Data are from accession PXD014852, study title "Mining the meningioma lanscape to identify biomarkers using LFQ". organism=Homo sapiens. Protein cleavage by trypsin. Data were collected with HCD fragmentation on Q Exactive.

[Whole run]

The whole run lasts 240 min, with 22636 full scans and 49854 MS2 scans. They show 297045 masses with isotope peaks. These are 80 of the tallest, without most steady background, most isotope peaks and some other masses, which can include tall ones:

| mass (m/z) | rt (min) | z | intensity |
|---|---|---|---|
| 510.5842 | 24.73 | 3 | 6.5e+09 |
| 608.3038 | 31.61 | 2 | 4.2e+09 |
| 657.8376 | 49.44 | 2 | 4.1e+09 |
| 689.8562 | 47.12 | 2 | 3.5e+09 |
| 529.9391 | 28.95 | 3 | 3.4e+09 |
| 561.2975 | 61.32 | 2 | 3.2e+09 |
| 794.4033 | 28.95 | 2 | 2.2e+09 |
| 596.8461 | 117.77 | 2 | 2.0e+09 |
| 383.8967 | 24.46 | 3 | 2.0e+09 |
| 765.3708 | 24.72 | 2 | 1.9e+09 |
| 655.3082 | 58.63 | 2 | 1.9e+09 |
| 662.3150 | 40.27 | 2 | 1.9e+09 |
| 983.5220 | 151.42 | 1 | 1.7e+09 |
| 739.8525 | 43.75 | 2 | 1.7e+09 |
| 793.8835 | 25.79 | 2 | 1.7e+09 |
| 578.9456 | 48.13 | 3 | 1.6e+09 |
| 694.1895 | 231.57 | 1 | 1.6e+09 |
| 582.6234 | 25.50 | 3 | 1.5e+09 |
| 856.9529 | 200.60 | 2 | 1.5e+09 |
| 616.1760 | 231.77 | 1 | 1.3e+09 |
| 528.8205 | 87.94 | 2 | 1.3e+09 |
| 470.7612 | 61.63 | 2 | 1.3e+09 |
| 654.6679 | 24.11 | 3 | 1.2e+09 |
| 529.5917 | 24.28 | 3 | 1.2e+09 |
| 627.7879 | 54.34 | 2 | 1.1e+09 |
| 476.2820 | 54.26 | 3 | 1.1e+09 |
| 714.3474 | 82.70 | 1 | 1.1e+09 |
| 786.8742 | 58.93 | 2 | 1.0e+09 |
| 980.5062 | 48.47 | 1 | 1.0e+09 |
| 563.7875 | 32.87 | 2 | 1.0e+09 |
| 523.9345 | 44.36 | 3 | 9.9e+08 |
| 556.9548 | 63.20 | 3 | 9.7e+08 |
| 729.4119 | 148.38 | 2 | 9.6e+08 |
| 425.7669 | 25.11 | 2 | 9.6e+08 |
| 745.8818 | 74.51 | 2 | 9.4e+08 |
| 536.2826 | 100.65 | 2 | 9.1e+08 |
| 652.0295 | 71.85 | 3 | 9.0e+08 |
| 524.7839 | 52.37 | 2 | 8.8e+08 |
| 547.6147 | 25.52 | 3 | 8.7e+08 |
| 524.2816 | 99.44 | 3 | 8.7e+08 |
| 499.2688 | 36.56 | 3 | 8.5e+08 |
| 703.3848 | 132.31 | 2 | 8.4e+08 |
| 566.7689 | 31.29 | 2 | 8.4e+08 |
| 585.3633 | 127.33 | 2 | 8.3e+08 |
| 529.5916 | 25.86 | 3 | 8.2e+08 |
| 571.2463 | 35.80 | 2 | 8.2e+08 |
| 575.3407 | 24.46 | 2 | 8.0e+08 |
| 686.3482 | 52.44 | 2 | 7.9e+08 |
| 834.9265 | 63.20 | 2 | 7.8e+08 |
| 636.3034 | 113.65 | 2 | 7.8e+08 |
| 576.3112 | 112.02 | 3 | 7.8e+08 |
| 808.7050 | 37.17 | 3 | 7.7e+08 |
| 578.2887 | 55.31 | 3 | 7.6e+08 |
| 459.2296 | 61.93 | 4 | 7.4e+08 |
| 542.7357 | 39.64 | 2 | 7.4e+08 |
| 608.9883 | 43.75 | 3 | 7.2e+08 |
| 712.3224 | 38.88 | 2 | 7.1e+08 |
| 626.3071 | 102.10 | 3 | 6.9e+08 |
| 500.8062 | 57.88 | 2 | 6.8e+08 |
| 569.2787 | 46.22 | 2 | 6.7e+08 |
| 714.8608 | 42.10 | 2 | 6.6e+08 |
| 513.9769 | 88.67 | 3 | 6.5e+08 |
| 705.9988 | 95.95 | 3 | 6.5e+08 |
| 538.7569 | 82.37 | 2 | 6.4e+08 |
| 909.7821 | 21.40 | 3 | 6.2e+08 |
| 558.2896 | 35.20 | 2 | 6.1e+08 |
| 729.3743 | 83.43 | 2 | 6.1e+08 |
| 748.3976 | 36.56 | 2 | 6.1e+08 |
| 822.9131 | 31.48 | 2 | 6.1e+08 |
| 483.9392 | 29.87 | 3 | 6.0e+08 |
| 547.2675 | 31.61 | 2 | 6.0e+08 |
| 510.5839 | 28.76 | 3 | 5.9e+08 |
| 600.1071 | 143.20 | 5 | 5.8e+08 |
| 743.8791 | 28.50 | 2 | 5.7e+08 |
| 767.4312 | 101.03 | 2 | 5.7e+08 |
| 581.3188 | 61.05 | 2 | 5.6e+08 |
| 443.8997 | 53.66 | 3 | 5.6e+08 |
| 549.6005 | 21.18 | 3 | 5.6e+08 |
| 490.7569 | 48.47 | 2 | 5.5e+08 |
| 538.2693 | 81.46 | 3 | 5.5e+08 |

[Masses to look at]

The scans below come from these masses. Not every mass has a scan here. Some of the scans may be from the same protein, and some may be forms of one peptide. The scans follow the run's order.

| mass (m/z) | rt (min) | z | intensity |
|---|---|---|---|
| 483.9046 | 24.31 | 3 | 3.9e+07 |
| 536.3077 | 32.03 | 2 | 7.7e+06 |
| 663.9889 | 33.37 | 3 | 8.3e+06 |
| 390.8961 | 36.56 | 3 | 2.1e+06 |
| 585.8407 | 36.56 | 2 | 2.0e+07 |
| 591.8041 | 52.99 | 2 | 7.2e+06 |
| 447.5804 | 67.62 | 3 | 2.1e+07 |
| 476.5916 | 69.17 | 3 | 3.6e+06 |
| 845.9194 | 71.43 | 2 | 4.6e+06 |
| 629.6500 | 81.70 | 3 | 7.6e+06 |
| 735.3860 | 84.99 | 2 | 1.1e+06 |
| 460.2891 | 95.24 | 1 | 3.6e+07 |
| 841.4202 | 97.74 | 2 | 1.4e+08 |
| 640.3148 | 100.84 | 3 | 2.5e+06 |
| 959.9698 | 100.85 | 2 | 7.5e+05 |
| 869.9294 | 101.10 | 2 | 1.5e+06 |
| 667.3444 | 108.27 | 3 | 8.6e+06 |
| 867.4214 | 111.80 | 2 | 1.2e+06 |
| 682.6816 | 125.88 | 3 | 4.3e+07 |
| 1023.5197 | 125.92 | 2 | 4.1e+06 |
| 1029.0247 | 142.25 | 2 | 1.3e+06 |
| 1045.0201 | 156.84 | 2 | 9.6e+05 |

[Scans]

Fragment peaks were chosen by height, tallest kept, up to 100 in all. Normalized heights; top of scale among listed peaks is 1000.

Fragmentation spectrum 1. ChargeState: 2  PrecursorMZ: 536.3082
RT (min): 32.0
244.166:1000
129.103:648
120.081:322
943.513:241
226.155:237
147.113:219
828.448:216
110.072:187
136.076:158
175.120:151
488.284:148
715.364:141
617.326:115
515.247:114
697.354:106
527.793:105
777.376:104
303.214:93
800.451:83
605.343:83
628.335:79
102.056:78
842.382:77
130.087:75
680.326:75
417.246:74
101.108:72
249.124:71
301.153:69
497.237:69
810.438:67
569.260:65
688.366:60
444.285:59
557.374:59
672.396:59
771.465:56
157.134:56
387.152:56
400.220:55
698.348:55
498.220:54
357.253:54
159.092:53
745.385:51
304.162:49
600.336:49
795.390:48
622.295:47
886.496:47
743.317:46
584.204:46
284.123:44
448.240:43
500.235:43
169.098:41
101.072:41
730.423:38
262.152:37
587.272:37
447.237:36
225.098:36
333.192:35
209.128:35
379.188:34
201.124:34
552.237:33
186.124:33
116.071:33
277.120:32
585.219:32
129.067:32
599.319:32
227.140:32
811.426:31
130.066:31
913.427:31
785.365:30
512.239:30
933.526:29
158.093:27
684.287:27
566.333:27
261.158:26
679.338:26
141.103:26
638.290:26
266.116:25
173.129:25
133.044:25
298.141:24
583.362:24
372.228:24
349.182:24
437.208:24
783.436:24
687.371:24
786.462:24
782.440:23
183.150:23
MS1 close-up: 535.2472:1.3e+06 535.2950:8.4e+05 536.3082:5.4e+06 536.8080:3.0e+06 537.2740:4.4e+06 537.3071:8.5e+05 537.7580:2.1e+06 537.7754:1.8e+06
First choice: KGDVDISLPK
How sure: high, 99%
Source protein: Neuroblast differentiation-associated protein AHNAK (AHNAK, Q09666)
Matched peaks:
a1 101.108
y1-H2O 129.103
y1-NH3 130.087
y1 147.113
b2-NH3 169.098
int(IS-CO) 173.129
b2 186.124
int(IS) 201.124
y2-H2O 226.155
y2-NH3 227.140
y2 244.166
b5-H2O++ 249.124
b3-NH3 284.123
b3 301.153
b7-H2O++ 349.182
y3 357.253
a4 372.228
int(GDVD) 387.152
b4 400.220
y4 444.285
b5-H2O 497.237
b5-NH3 498.220
b5 515.247
precursor-NH3++ 527.793
y5 557.374
a6 600.336
b6 628.335
y6 672.396
a7 687.371
b7-H2O 697.354
b7-NH3 698.348
b7 715.364
y7 771.465
a8 800.451
b8-H2O 810.438
b8-NH3 811.426
b8 828.448
y8 886.496
y9 943.513

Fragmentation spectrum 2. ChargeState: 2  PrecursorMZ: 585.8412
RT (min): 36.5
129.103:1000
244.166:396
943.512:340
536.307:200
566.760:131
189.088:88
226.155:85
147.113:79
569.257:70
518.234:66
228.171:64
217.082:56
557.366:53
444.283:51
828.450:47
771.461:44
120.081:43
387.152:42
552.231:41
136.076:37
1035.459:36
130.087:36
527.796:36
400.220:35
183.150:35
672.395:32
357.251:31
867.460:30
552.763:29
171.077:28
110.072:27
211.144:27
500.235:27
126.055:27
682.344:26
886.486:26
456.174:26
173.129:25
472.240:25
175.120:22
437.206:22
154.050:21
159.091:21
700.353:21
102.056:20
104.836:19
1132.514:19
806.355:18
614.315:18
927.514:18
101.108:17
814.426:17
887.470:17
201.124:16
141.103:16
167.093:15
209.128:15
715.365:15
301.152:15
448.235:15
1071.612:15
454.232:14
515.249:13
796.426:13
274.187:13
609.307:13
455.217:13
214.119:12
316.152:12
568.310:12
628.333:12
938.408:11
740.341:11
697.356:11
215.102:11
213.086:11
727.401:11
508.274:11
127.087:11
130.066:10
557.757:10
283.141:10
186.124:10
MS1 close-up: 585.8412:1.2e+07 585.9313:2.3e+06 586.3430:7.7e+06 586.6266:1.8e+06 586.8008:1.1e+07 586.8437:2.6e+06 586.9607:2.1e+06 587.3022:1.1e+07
Relative to scan 1, this peptide measures about 99.07 Da heavier. Recurring here: scan 1's y2, y3, y4, y5, y6, y7, y8 and y9. Shifted by that mass: scan 1's b3 to 400.220 (b4 here), b5 to 614.315 (b6 here), b6 to 727.401 (b7 here), b7 to 814.426 (b8 here), b8 to 927.514 (b9 here).
First choice: VKGDVDISLPK
How sure: high, 99%
Source protein: Neuroblast differentiation-associated protein AHNAK (AHNAK, Q09666)
Matched peaks:
imm(K) 101.108
y1-H2O 129.103
y1-NH3 130.087
y1 147.113
b2-NH3 211.144
y2-H2O 226.155
b2 228.171
y2 244.166
int(KGD) 301.152
int(DIS) 316.152
y3 357.251
int(GDVD) 387.152
b4 400.220
y4 444.283
y10-NH3++ 527.796
y10++ 536.307
y5 557.366
b6 614.315
y6 672.395
b7 727.401
y7 771.461
b8-H2O 796.426
b8 814.426
y8 886.486
b9 927.514
y9 943.512
y10 1071.612

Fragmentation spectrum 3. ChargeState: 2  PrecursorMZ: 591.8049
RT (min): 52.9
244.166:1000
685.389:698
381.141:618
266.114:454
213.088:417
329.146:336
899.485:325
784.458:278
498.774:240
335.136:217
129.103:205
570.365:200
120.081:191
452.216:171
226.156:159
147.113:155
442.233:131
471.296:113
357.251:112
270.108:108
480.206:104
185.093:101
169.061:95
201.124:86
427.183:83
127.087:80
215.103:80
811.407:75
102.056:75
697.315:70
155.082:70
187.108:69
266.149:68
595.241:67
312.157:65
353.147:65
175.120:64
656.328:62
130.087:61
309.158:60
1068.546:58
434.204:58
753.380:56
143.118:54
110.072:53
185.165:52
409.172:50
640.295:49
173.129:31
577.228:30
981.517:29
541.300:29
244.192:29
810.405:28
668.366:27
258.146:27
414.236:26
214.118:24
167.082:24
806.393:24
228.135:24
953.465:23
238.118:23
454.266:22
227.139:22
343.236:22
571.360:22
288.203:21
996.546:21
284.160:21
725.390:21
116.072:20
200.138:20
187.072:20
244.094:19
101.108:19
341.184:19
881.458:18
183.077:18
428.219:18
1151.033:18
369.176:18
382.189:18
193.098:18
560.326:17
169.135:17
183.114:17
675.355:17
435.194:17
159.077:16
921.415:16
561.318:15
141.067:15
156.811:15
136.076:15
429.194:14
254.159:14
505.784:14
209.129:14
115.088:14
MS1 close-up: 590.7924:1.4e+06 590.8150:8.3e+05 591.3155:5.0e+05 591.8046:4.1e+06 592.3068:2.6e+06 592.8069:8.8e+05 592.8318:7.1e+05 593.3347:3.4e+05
First choice: EGPDVDVNLPK
How sure: high, 99%
Source protein: Neuroblast differentiation-associated protein AHNAK (AHNAK, Q09666)
Matched peaks:
imm(K) 101.108
a1 102.056
int(GP-CO) 127.087
y1-H2O 129.103
y1-NH3 130.087
y1 147.113
int(GP) 155.082
a2 159.077
b2-H2O 169.061
int(PD-CO) 185.093
b2 187.072
int(DV-CO) 187.108
int(NL-CO) 200.138
int(PD) 213.088
int(VN) 214.118
int(DV) 215.103
y2-H2O 226.156
y2-NH3 227.139
int(NL) 228.135
y2 244.166
b3-H2O 266.114
int(GPD) 270.108
int(PDV) 312.157
int(DVN) 329.146
y3 357.251
int(GPDV) 369.176
b4-H2O 381.141
int(PDVD) 427.183
int(VDVN) 428.219
int(DVNL) 442.233
y4-NH3 454.266
y4 471.296
b5-H2O 480.206
y9++ 498.774
y5 570.365
b6-H2O 595.241
int(PDVDVN) 640.295
y6-NH3 668.366
y6 685.389
y7 784.458
y8 899.485
y9 996.546

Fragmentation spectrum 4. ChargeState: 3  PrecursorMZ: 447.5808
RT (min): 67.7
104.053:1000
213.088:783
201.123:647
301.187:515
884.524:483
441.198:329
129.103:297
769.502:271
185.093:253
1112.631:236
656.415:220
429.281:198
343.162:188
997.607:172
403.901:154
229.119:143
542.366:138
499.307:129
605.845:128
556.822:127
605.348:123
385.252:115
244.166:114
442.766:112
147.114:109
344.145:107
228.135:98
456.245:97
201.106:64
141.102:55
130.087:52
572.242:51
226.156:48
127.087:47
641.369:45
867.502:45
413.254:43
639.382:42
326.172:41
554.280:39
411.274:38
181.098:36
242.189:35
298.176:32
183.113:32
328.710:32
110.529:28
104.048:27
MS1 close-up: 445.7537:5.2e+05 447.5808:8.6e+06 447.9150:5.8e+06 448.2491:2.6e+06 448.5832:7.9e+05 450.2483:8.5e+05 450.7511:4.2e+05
First choice: MPDIDLNLKGPK
How sure: low, 50%
Close rivals: MPDLDLNLKGPK - low, 50%
I/L variants: identical fragment masses.
Source protein: Neuroblast differentiation-associated protein AHNAK (AHNAK, Q09666)
Matched peaks (top candidate):
imm(M) 104.053
y1-H2O 129.103
y1-NH3 130.087
y1 147.114
int(PD-CO) 185.093
a2 201.106
int(DI-CO) 201.123
int(PD) 213.088
y2-H2O 226.156
int(LN) 228.135
int(DI) 229.119
int(LK) 242.189
y2 244.166
y3 301.187
int(PDI) 326.172
y6++ 328.710
int(DLN) 343.162
int(DID) 344.145
y7++ 385.252
y11+++ 403.901
y4-H2O 411.274
int(NLKG) 413.254
y4 429.281
int(PDID) 441.198
y8++ 442.766
int(IDLN) 456.245
y9++ 499.307
y5 542.366
y10++ 556.822
b5 572.242
y11++ 605.348
y11++ iso1 605.845
y6-NH3 639.382
y6 656.415
y7 769.502
y8-NH3 867.502
y8 884.524
y9 997.607
y10 1112.631

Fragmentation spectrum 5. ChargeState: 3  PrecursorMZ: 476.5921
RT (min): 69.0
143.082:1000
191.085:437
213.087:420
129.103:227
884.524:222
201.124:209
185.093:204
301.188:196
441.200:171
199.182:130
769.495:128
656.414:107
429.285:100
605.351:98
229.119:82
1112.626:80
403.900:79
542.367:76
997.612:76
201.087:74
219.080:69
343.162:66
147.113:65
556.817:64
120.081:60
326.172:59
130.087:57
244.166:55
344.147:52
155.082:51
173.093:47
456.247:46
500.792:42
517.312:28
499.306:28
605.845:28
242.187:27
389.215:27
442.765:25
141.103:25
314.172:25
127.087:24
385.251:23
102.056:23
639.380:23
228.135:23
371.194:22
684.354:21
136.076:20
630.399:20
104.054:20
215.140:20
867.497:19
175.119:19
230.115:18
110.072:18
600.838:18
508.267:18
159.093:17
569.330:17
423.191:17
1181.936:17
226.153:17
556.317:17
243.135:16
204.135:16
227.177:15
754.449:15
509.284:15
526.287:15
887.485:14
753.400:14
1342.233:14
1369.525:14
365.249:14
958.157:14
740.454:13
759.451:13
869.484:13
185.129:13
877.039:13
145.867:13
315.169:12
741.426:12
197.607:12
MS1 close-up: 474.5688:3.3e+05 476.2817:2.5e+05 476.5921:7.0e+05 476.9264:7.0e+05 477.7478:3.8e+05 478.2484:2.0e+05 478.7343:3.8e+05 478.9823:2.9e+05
First choice: SMPDIDLNLKGPK
How sure: low, 50%
Close rivals: SMPDLDLNLKGPK - low, 50%
I/L variants: identical fragment masses.
Source protein: Neuroblast differentiation-associated protein AHNAK (AHNAK, Q09666)
Matched peaks (top candidate):
imm(M) 104.054
y1-H2O 129.103
y1-NH3 130.087
y1 147.113
a2 191.085
b2 219.080
y2 244.166
y3 301.188
int(PDI) 326.172
int(DLN) 343.162
int(DID) 344.147
y7++ 385.251
y11+++ 403.900
y4 429.285
int(PDID) 441.200
y8++ 442.765
int(IDLN) 456.247
y9++ 499.306
y5 542.367
y10++ 556.817
y11++ 605.351
y6-NH3 639.380
y6 656.414
y7 769.495
y8-NH3 867.497
y8 884.524
y9 997.612
y10 1112.626

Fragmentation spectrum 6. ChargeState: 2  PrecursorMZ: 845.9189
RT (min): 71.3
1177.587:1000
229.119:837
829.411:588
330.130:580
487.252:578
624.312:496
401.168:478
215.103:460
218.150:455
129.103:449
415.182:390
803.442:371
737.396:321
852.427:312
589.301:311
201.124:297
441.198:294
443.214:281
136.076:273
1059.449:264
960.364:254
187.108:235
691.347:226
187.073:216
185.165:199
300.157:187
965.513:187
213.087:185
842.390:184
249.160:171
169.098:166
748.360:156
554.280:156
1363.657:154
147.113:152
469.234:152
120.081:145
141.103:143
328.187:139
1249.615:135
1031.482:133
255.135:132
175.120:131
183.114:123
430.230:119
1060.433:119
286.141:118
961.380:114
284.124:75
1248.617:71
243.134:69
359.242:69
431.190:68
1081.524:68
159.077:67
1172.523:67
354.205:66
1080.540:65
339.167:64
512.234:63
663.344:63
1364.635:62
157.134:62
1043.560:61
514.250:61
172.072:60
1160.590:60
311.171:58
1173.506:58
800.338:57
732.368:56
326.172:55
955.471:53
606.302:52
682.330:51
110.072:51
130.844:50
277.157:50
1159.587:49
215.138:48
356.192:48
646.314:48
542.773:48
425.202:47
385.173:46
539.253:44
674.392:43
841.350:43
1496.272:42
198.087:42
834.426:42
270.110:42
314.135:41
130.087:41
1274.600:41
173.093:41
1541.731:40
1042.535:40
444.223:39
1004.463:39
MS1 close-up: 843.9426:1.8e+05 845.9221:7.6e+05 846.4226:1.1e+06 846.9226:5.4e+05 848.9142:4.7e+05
First choice: IDVDAPDIDIHGPDAK
How sure: high, 99%
Source protein: Neuroblast differentiation-associated protein AHNAK (AHNAK, Q09666)
Matched peaks:
imm(H) 110.072
y1-H2O 129.103
y1-NH3 130.087
y1 147.113
a2 201.124
y2 218.150
b2 229.119
int(GPD) 270.110
int(DAP) 284.124
int(VDA) 286.141
int(PDI) 326.172
b3 328.187
int(DVD) 330.130
int(DVDA) 401.168
b4-H2O 425.202
y4 430.230
int(PDID) 441.198
b4 443.214
y5 487.252
b5 514.250
int(PDIDI) 554.280
y11++ 589.301
y6-H2O 606.302
y6 624.312
y13++ 682.330
int(PDIDIH) 691.347
y7 737.396
y8 852.427
y9 965.513
y10 1080.540
y11-H2O 1159.587
y11-H2O iso1 1160.590
y11 1177.587
y12 1248.617
y13 1363.657

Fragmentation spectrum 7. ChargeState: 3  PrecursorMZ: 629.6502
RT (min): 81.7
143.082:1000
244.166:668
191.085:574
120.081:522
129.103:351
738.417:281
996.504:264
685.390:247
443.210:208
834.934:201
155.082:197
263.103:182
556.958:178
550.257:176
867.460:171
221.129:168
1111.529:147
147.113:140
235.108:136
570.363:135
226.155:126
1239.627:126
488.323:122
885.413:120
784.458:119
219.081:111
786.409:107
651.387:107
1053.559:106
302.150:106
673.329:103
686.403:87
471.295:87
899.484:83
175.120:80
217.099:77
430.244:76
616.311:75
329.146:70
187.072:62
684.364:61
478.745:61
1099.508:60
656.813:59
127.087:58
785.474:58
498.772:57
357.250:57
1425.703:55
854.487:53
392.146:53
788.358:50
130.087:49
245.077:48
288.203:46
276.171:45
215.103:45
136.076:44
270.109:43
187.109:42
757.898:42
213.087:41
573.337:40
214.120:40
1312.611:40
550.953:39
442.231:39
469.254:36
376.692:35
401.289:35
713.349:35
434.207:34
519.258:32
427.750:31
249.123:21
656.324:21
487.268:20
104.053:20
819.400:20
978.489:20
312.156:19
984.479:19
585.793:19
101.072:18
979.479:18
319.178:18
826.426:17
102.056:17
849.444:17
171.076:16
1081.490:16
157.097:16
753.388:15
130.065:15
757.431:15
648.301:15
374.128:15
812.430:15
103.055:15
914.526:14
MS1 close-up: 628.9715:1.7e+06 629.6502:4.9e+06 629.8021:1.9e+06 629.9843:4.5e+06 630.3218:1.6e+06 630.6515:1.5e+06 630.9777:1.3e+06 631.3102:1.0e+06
Against scan 3, the neutral mass is about 704.33 Da heavier. Recurring here: that scan's y2, y3, y4, y5, y6, y7, y8 and y9++.
First choice: SMPGFKGEGPDVDVNLPK
How sure: high, 99%
Source protein: Neuroblast differentiation-associated protein AHNAK (AHNAK, Q09666)
Matched peaks:
imm(E) 102.056
imm(M) 104.053
imm(F) 120.081
y1-H2O 129.103
y1-NH3 130.087
y1 147.113
a2 191.085
b2 219.081
y2-H2O 226.155
y2 244.166
int(GPD) 270.109
int(PGF) 302.150
int(PDV) 312.156
int(DVN) 329.146
y3 357.250
int(PGFK) 430.244
int(DVNL) 442.231
y4 471.295
int(PGFKG) 487.268
y9++ 498.772
y16+++ 556.958
y5 570.363
int(PGFKGE) 616.311
y13++ 684.364
y6 685.390
y14++ 757.898
y7 784.458
y15++ 786.409
y16-NH3++ 826.426
y16++ 834.934
y8 899.484
y10 1053.559
y12 1239.627

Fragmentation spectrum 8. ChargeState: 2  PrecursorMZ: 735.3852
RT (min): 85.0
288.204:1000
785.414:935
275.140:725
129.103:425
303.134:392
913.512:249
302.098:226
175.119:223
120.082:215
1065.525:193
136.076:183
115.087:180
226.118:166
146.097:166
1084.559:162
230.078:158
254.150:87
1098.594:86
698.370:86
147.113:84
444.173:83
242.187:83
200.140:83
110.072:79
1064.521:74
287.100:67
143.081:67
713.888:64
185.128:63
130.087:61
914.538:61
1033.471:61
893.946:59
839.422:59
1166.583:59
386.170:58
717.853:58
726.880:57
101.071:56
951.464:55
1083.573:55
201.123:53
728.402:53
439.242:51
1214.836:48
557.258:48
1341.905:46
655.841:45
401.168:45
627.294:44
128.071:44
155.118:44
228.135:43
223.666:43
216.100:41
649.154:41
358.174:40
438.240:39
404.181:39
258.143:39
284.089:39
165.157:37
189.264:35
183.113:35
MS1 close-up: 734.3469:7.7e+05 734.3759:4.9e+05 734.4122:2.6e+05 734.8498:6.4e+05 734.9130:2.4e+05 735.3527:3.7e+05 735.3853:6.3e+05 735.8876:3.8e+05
First choice: (carb)-VEGDLKGPEVDIR
How sure: fairly high, 90%
Source protein: Neuroblast differentiation-associated protein AHNAK (AHNAK, Q09666)
Matched peaks:
a1 115.087
b1 143.081
y1 175.119
int(EGD-H2O) 284.089
y2 288.204
int(EGD) 302.098
b4 444.173
b5 557.258
y12-NH3++ 655.841
precursor-NH3++ 726.880
y6 728.402
y7 785.414
b8 839.422
y8 913.512

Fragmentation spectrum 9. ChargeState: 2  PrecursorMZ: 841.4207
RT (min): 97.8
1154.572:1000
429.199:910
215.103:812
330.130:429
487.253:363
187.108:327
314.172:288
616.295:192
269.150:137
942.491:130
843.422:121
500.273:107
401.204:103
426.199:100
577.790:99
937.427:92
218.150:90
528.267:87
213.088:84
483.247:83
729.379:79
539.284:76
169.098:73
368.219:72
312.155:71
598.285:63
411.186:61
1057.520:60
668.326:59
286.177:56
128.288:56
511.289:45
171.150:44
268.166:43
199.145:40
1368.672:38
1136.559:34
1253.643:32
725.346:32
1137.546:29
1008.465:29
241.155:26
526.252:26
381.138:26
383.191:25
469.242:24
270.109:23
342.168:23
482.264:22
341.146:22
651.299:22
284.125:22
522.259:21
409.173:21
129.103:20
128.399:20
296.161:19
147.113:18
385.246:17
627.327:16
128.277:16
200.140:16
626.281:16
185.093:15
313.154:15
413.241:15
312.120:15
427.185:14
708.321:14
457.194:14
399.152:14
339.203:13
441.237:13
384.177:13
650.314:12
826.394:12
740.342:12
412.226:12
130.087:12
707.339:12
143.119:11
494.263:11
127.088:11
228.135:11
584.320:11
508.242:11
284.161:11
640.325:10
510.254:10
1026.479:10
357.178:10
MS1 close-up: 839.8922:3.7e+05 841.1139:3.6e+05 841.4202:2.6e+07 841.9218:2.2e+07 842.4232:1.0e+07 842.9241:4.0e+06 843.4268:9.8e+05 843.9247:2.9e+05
First choice: VDVDVPDVNIEGPDAK
How sure: high, 99%
Source protein: Neuroblast differentiation-associated protein AHNAK (AHNAK, Q09666)
Matched peaks:
y1-H2O 129.103
y1-NH3 130.087
y1 147.113
int(PD-CO) 185.093
a2 187.108
y2-H2O 200.140
int(PD) 213.088
b2 215.103
y2 218.150
int(NI) 228.135
int(GPD) 270.109
int(EGP) 284.125
a3 286.177
b3-H2O 296.161
int(DVP) 312.155
b3 314.172
int(DVD) 330.130
int(GPDA) 341.146
int(NIE) 357.178
int(EGPD) 399.152
a4 401.204
b4-H2O 411.186
int(PDVN) 426.199
int(DVPD) 427.185
b4 429.199
y5-H2O 469.242
y5 487.253
a5 500.273
b5-H2O 510.254
b5 528.267
int(PDVNI) 539.284
y11++ 577.790
y6-H2O 598.285
y6 616.295
y12++ 627.327
int(PDVNIE) 668.326
y7 729.379
b7 740.342
y8-NH3 826.394
y8 843.422
y9 942.491
y10 1057.520
y11-H2O 1136.559
y11-NH3 1137.546
y11 1154.572
y12 1253.643
y13 1368.672

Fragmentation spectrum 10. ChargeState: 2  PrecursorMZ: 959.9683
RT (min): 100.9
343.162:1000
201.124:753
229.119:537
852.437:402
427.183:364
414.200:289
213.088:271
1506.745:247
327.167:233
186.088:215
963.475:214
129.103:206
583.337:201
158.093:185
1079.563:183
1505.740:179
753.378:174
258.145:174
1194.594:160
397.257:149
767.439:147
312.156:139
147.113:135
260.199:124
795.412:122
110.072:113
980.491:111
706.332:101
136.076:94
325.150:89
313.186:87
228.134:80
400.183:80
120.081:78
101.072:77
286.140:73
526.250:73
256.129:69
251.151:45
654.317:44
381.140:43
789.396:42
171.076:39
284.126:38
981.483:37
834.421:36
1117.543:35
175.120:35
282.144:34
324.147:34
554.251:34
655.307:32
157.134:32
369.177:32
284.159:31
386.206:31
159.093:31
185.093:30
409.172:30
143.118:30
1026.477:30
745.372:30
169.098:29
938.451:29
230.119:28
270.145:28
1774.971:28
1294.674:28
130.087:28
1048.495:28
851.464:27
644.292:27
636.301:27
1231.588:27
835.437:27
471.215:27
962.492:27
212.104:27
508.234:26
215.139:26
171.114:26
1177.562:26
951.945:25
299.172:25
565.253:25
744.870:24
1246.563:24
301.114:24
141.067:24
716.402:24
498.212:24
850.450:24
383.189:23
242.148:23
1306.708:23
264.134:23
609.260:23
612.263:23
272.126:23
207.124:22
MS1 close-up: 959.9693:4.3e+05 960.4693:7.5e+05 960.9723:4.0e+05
First choice: DINAPDVDVQGPDWHLK
How sure: high, 99%
Source protein: Neuroblast differentiation-associated protein AHNAK (AHNAK, Q09666)
Matched peaks:
imm(Q) 101.072
imm(H) 110.072
y1-H2O 129.103
y1-NH3 130.087
y1 147.113
int(NA-CO) 158.093
imm(W) 159.093
int(AP) 169.098
int(PD-CO) 185.093
int(NA) 186.088
a2 201.124
int(PD) 213.088
int(IN) 228.134
b2 229.119
int(HL) 251.151
y2 260.199
int(APD) 284.126
int(INA) 299.172
int(PDV) 312.156
int(WH) 324.147
b3-H2O 325.150
b3 343.162
a4 386.206
y3 397.257
int(DVQG) 400.183
b4 414.200
int(PDVD) 427.183
int(PDVDV) 526.250
y4 583.337
y13++ 753.378
y6 795.412
y7-H2O 834.421
y7 852.437
y8-H2O 962.492
y8-NH3 963.475
y8 980.491
y9 1079.563
y10-NH3 1177.562
y10 1194.594
y13 1505.740
y13 iso1 1506.745

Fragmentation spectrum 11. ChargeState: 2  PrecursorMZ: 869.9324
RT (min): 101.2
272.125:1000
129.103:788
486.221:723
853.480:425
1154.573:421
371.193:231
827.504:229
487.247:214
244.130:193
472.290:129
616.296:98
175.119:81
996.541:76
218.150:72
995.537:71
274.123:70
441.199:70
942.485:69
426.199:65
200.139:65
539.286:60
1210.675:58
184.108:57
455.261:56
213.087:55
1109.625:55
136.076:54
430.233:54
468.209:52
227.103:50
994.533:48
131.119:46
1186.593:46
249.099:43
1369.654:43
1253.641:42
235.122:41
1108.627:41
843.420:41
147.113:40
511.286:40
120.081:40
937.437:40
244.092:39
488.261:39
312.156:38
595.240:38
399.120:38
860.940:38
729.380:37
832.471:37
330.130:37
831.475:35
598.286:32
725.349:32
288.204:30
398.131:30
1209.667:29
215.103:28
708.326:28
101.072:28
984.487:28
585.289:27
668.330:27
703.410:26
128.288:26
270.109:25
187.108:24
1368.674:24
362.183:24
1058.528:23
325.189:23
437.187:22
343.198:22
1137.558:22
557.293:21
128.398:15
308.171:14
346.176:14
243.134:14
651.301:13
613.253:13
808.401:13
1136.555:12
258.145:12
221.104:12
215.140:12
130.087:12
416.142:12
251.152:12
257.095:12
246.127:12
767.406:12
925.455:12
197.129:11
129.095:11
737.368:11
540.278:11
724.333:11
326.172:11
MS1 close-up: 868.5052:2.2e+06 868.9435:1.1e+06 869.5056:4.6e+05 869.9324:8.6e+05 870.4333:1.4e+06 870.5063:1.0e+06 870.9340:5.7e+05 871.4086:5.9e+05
Against scan 9, this peptide measures about 57.02 Da heavier. Recurring here: that scan's y5, y6, y7, y8, y9, y11, y12 and y13. Moved by the same mass: that scan's b2 to 272.125, b3 to 371.193, b4 to 486.221, b5 to 585.289.
First choice: (cam)-VDVDVPDVNIEGPDAK
How sure: medium, 75%
Close rivals: other - very low, 25%
Source protein: Neuroblast differentiation-associated protein AHNAK (AHNAK, Q09666), if the peptide is right
Matched peaks:
a1 129.103
y1-NH3 130.087
y1 147.113
int(DV-CO) 187.108
int(VP) 197.129
y2-H2O 200.139
int(PD) 213.087
int(DV) 215.103
int(IE-CO) 215.140
y2 218.150
int(IE) 243.134
a2 244.130
int(GPD) 270.109
b2 272.125
int(DVP) 312.156
int(DVD) 330.130
a3 343.198
b3 371.193
int(PDVN) 426.199
y4 430.233
b4-H2O 468.209
b4 486.221
y5 487.247
int(PDVNI) 539.286
a5 557.293
b5 585.289
y6-H2O 598.286
y6 616.296
int(PDVNIE) 668.330
y7 729.380
y8 843.420
y9 942.485
y11-H2O 1136.555
y11 1154.573
y12 1253.641
y13 1368.674

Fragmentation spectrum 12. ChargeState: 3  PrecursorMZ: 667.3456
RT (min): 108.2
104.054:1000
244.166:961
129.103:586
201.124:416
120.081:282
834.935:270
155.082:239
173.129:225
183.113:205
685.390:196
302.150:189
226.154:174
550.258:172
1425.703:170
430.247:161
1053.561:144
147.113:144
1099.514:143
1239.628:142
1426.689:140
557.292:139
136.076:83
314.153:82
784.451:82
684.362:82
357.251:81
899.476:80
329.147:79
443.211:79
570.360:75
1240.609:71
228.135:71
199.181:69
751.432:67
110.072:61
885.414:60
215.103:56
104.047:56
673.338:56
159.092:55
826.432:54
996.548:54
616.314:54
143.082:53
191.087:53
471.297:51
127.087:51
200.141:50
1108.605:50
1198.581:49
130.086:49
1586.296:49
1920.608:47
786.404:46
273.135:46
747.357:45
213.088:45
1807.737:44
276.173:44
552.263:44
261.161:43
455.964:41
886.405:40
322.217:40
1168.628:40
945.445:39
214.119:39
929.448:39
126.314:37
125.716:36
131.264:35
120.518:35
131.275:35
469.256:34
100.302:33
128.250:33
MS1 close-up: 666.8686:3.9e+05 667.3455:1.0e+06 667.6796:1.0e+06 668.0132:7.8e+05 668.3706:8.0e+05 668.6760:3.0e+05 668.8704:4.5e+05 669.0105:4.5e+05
Against scan 7, the neutral mass is about 113.09 Da heavier. Shared peaks include that scan's y6, y7, y8, y10, y12, y13++, y15++ and y16++.
First choice: ISMPGFKGEGPDVDVNLPK
How sure: high, 99%
Source protein: Neuroblast differentiation-associated protein AHNAK (AHNAK, Q09666)
Matched peaks:
imm(M) 104.054
imm(F) 120.081
int(PG-CO) 127.087
y1-H2O 129.103
y1-NH3 130.086
y1 147.113
int(PG) 155.082
a2 173.129
b2-H2O 183.113
int(NL-CO) 200.141
b2 201.124
int(PD) 213.088
int(VN) 214.119
int(DV) 215.103
y2-H2O 226.154
int(NL) 228.135
y2 244.166
int(FK) 276.173
int(PGF) 302.150
b3-H2O 314.153
int(DVN) 329.147
y3 357.251
int(PGFK) 430.247
y4 471.297
y5 570.360
int(PGFKGE) 616.314
y13++ 684.362
y6 685.390
y7 784.451
y15++ 786.404
y16-NH3++ 826.432
y16++ 834.935
y8 899.476
b9-H2O 929.448
y9 996.548
y10 1053.561
y12 1239.628

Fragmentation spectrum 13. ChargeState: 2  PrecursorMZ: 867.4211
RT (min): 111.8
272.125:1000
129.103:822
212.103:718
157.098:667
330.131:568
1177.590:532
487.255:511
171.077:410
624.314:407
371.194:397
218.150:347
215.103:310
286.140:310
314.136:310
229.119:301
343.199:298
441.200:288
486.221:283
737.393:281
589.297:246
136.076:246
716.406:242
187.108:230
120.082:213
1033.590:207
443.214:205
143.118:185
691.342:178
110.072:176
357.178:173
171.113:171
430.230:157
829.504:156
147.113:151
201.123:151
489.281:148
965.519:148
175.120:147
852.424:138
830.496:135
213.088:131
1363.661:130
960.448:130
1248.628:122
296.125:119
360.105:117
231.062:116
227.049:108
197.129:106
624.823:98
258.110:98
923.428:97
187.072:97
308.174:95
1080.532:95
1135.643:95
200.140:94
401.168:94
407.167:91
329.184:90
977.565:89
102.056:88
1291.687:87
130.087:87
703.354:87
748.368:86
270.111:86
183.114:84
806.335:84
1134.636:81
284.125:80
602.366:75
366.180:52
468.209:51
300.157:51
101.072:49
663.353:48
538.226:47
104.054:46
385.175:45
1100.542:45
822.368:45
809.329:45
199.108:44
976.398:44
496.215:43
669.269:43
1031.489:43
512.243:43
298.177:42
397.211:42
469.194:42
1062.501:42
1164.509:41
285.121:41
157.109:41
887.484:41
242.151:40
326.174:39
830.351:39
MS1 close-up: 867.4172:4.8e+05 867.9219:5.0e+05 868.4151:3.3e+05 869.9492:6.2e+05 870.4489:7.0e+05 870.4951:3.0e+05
Relative to scan 6, the neutral mass is about 43.00 Da heavier. Shared peaks include that scan's y7, y8, y9, y10, y11, y11++, y12 and y13. Moved by the same mass: scan 6's b2 to 272.125, b3 to 371.194, b4 to 486.221.
First choice: (carb)-IDVDAPDIDIHGPDAK
How sure: fairly high, 90%
Source protein: Neuroblast differentiation-associated protein AHNAK (AHNAK, Q09666)
Matched peaks:
imm(H) 110.072
a1 129.103
y1-NH3 130.087
y1 147.113
b1 157.098
int(DA) 187.072
int(DV-CO) 187.108
y2-H2O 200.140
y2-NH3 201.123
int(PD) 213.088
int(DV) 215.103
y2 218.150
int(DI) 229.119
int(GPD) 270.111
b2 272.125
int(DAP) 284.125
int(VDA) 286.140
int(IHG) 308.174
int(PDI) 326.174
int(DVD) 330.131
a3 343.199
int(DIH) 366.180
b3 371.194
int(APDI) 397.211
int(DVDA) 401.168
int(HGPD) 407.167
y4 430.230
int(PDID) 441.200
b4-H2O 468.209
b4 486.221
y5 487.255
y11++ 589.297
y6 624.314
y12++ 624.823
int(PDIDIH) 691.342
y7 737.393
y8 852.424
y9 965.519
y10 1080.532
y11 1177.590
y12 1248.628
y13 1363.661

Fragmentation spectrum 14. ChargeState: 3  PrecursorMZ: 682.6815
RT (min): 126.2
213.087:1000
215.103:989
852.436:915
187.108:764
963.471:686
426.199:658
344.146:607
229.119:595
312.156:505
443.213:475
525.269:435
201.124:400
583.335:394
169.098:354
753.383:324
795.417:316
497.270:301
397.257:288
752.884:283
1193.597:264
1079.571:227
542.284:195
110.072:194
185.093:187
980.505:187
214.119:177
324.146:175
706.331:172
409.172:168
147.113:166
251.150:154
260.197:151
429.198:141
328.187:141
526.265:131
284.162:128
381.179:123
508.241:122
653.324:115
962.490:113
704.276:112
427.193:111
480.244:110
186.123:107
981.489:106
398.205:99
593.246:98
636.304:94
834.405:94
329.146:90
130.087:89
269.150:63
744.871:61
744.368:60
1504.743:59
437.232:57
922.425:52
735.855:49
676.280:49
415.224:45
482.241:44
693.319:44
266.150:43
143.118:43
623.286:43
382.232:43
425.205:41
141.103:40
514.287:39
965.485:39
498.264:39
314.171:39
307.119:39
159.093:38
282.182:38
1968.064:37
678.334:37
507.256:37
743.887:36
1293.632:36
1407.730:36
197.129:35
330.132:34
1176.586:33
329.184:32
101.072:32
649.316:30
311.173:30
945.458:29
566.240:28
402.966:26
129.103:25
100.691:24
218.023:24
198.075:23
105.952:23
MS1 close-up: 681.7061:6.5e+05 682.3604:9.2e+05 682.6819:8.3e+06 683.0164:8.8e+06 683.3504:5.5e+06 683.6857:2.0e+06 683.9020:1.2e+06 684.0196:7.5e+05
First choice: VDIDVPDVNVQGPDWHLK
How sure: high, 99%
Source protein: Neuroblast differentiation-associated protein AHNAK (AHNAK, Q09666)
Matched peaks:
imm(Q) 101.072
imm(H) 110.072
y1-H2O 129.103
y1-NH3 130.087
y1 147.113
imm(W) 159.093
int(PD-CO) 185.093
int(VN-CO) 186.123
a2 187.108
int(VP) 197.129
int(DI-CO) 201.124
int(PD) 213.087
int(VN) 214.119
b2 215.103
int(DI) 229.119
int(HL) 251.150
y2 260.197
int(DVP) 312.156
int(WH) 324.146
b3 328.187
int(DVN) 329.146
int(DID) 344.146
y3 397.257
b4-H2O 425.205
int(PDVN) 426.199
int(WHL) 437.232
b4 443.213
y8-NH3++ 482.241
a5 514.287
int(PDVNV) 525.269
b5 542.284
y4 583.335
int(PDVNVQ) 653.324
y13-H2O++ 743.887
y13-NH3++ 744.368
y13-NH3++ iso1 744.871
y13++ 752.884
y13++ iso1 753.383
y6 795.417
y7 852.436
y8-H2O 962.490
y8-NH3 963.471
y17-NH3++ 965.485
y8 980.505
y9 1079.571
b11-H2O 1176.586
y10 1193.597
y13 1504.743

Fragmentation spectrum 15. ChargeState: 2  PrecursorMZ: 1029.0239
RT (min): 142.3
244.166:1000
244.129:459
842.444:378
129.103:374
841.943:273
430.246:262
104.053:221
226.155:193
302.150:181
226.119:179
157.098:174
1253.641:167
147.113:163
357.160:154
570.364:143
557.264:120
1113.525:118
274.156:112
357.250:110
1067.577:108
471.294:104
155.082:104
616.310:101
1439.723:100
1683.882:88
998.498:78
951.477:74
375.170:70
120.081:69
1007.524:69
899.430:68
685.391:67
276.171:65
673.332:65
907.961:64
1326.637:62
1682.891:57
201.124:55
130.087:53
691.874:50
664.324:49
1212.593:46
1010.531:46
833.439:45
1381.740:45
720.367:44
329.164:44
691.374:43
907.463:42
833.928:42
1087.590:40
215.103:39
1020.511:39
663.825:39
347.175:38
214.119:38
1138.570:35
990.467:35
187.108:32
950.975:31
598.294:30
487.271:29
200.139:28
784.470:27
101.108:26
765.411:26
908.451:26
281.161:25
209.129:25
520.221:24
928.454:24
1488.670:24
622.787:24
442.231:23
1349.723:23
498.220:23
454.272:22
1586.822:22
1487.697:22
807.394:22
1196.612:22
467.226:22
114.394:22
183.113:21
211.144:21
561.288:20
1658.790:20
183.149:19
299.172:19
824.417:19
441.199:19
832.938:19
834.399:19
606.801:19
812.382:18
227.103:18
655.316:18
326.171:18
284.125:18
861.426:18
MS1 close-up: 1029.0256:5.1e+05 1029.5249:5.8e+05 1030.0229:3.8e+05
First choice: (carb)-ISMPGFKGEGPEVDVNLPK
How sure: fairly high, 90%
Source protein: Neuroblast differentiation-associated protein AHNAK (AHNAK, Q09666)
Matched peaks:
imm(K) 101.108
imm(M) 104.053
imm(F) 120.081
a1 129.103
y1-NH3 130.087
y1 147.113
int(PG) 155.082
b1 157.098
int(LP-CO) 183.149
int(VD-CO) 187.108
int(LP) 211.144
int(VN) 214.119
int(VD) 215.103
b2-H2O 226.119
y2-H2O 226.155
int(PE) 227.103
b2 244.129
y2 244.166
int(FK) 276.171
int(EGP) 284.125
int(PGF) 302.150
int(PEV) 326.171
a3 347.175
b3-H2O 357.160
y3 357.250
b3 375.170
int(PGFK) 430.246
int(PEVD) 441.199
int(DVNL) 442.231
y4-NH3 454.272
y4 471.294
int(PGFKG) 487.271
y5 570.364
int(PGFKGE) 616.310
y6 685.391
y13++ 691.374
y13++ iso1 691.874
y16-H2O++ 832.938
y16-NH3++ 833.439
y16++ 841.943
y16++ iso1 842.444
b8 861.426
y17++ 907.463
y17++ iso1 907.961
y18++ 950.975
b9 990.467
precursor-NH3++ 1020.511
y10 1067.577
y11 1196.612
y12 1253.641
y13 1381.740
b14 1487.697
y16 1682.891
y16 iso1 1683.882

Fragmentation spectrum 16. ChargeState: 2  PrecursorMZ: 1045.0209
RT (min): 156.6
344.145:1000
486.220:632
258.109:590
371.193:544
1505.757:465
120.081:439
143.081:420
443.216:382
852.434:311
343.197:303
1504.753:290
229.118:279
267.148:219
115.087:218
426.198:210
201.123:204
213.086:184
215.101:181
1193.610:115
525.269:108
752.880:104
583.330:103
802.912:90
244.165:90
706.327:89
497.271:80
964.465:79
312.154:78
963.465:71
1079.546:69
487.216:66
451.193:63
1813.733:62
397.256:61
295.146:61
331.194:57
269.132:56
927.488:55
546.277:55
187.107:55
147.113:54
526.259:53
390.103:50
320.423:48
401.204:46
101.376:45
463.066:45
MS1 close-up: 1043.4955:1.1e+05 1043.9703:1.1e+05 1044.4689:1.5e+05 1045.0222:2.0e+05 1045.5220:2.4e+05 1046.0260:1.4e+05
Compared with scan 14, the neutral mass is about 43.00 Da heavier. Shared peaks include scan 14's y1, y3, y4, y7, y10, y13 and y13++. Moved by the same mass: scan 14's b2 to 258.109, b3 to 371.193, b4 to 486.220.
First choice: (carb)-VDIDVPDVNVQGPDWHLK
How sure: fairly high, 85%
Close rivals: other - very low, 15%
Source protein: Neuroblast differentiation-associated protein AHNAK (AHNAK, Q09666)
Matched peaks:
a1 115.087
b1 143.081
y1 147.113
int(DV-CO) 187.107
int(DI-CO) 201.123
int(PD) 213.086
int(DV) 215.101
int(DI) 229.118
b2 258.109
int(DVP) 312.154
a3 343.197
int(DID) 344.145
b3 371.193
y3 397.256
int(PDVN) 426.198
int(DIDV) 443.216
b4 486.220
int(PDVNV) 525.269
y4 583.330
y13++ 752.880
y7 852.434
y8-NH3 963.465
y8-NH3 iso1 964.465
y10 1193.610
y13 1504.753
y13 iso1 1505.757

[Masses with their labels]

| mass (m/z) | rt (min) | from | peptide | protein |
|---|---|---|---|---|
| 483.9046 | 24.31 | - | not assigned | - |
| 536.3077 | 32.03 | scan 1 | KGDVDISLPK | AHNAK |
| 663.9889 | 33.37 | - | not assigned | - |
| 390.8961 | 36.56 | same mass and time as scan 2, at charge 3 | VKGDVDISLPK | AHNAK |
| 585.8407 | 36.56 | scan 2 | VKGDVDISLPK | AHNAK |
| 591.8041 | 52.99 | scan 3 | EGPDVDVNLPK | AHNAK |
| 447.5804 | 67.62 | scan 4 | MPDIDLNLKGPK (I or L uncertain) | AHNAK |
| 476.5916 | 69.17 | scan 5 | SMPDIDLNLKGPK (I or L uncertain) | AHNAK |
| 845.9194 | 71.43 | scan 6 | IDVDAPDIDIHGPDAK | AHNAK |
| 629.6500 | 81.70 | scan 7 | SMPGFKGEGPDVDVNLPK | AHNAK |
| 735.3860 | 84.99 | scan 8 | (carb)-VEGDLKGPEVDIR | AHNAK |
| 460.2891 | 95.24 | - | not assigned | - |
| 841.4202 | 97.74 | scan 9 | VDVDVPDVNIEGPDAK | AHNAK |
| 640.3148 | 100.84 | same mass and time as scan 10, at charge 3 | DINAPDVDVQGPDWHLK | AHNAK |
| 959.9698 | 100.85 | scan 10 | DINAPDVDVQGPDWHLK | AHNAK |
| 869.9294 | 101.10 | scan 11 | (cam)-VDVDVPDVNIEGPDAK (uncertain) | AHNAK, if the peptide is right |
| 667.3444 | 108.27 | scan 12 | ISMPGFKGEGPDVDVNLPK | AHNAK |
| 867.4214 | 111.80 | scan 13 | (carb)-IDVDAPDIDIHGPDAK | AHNAK |
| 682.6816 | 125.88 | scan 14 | VDIDVPDVNVQGPDWHLK | AHNAK |
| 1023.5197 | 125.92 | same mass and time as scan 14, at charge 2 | VDIDVPDVNVQGPDWHLK | AHNAK |
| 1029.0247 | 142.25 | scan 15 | (carb)-ISMPGFKGEGPEVDVNLPK | AHNAK |
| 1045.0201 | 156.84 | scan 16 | (carb)-VDIDVPDVNVQGPDWHLK | AHNAK |

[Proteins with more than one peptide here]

- Scans 1, 2, 3, 4, 5, 6, 7, 8, 9, 10, 12, 13, 14, 15 and 16: 13 peptides of Neuroblast differentiation-associated protein AHNAK (AHNAK, Q09666). These scans cover residues 2708-2720, 2774-2792, 2876-2893, 2977-3000, 3133-3149, 3158-3176, 3186-3201 and 3260-3275 of its 5890 residues. Scan 11 may belong here too.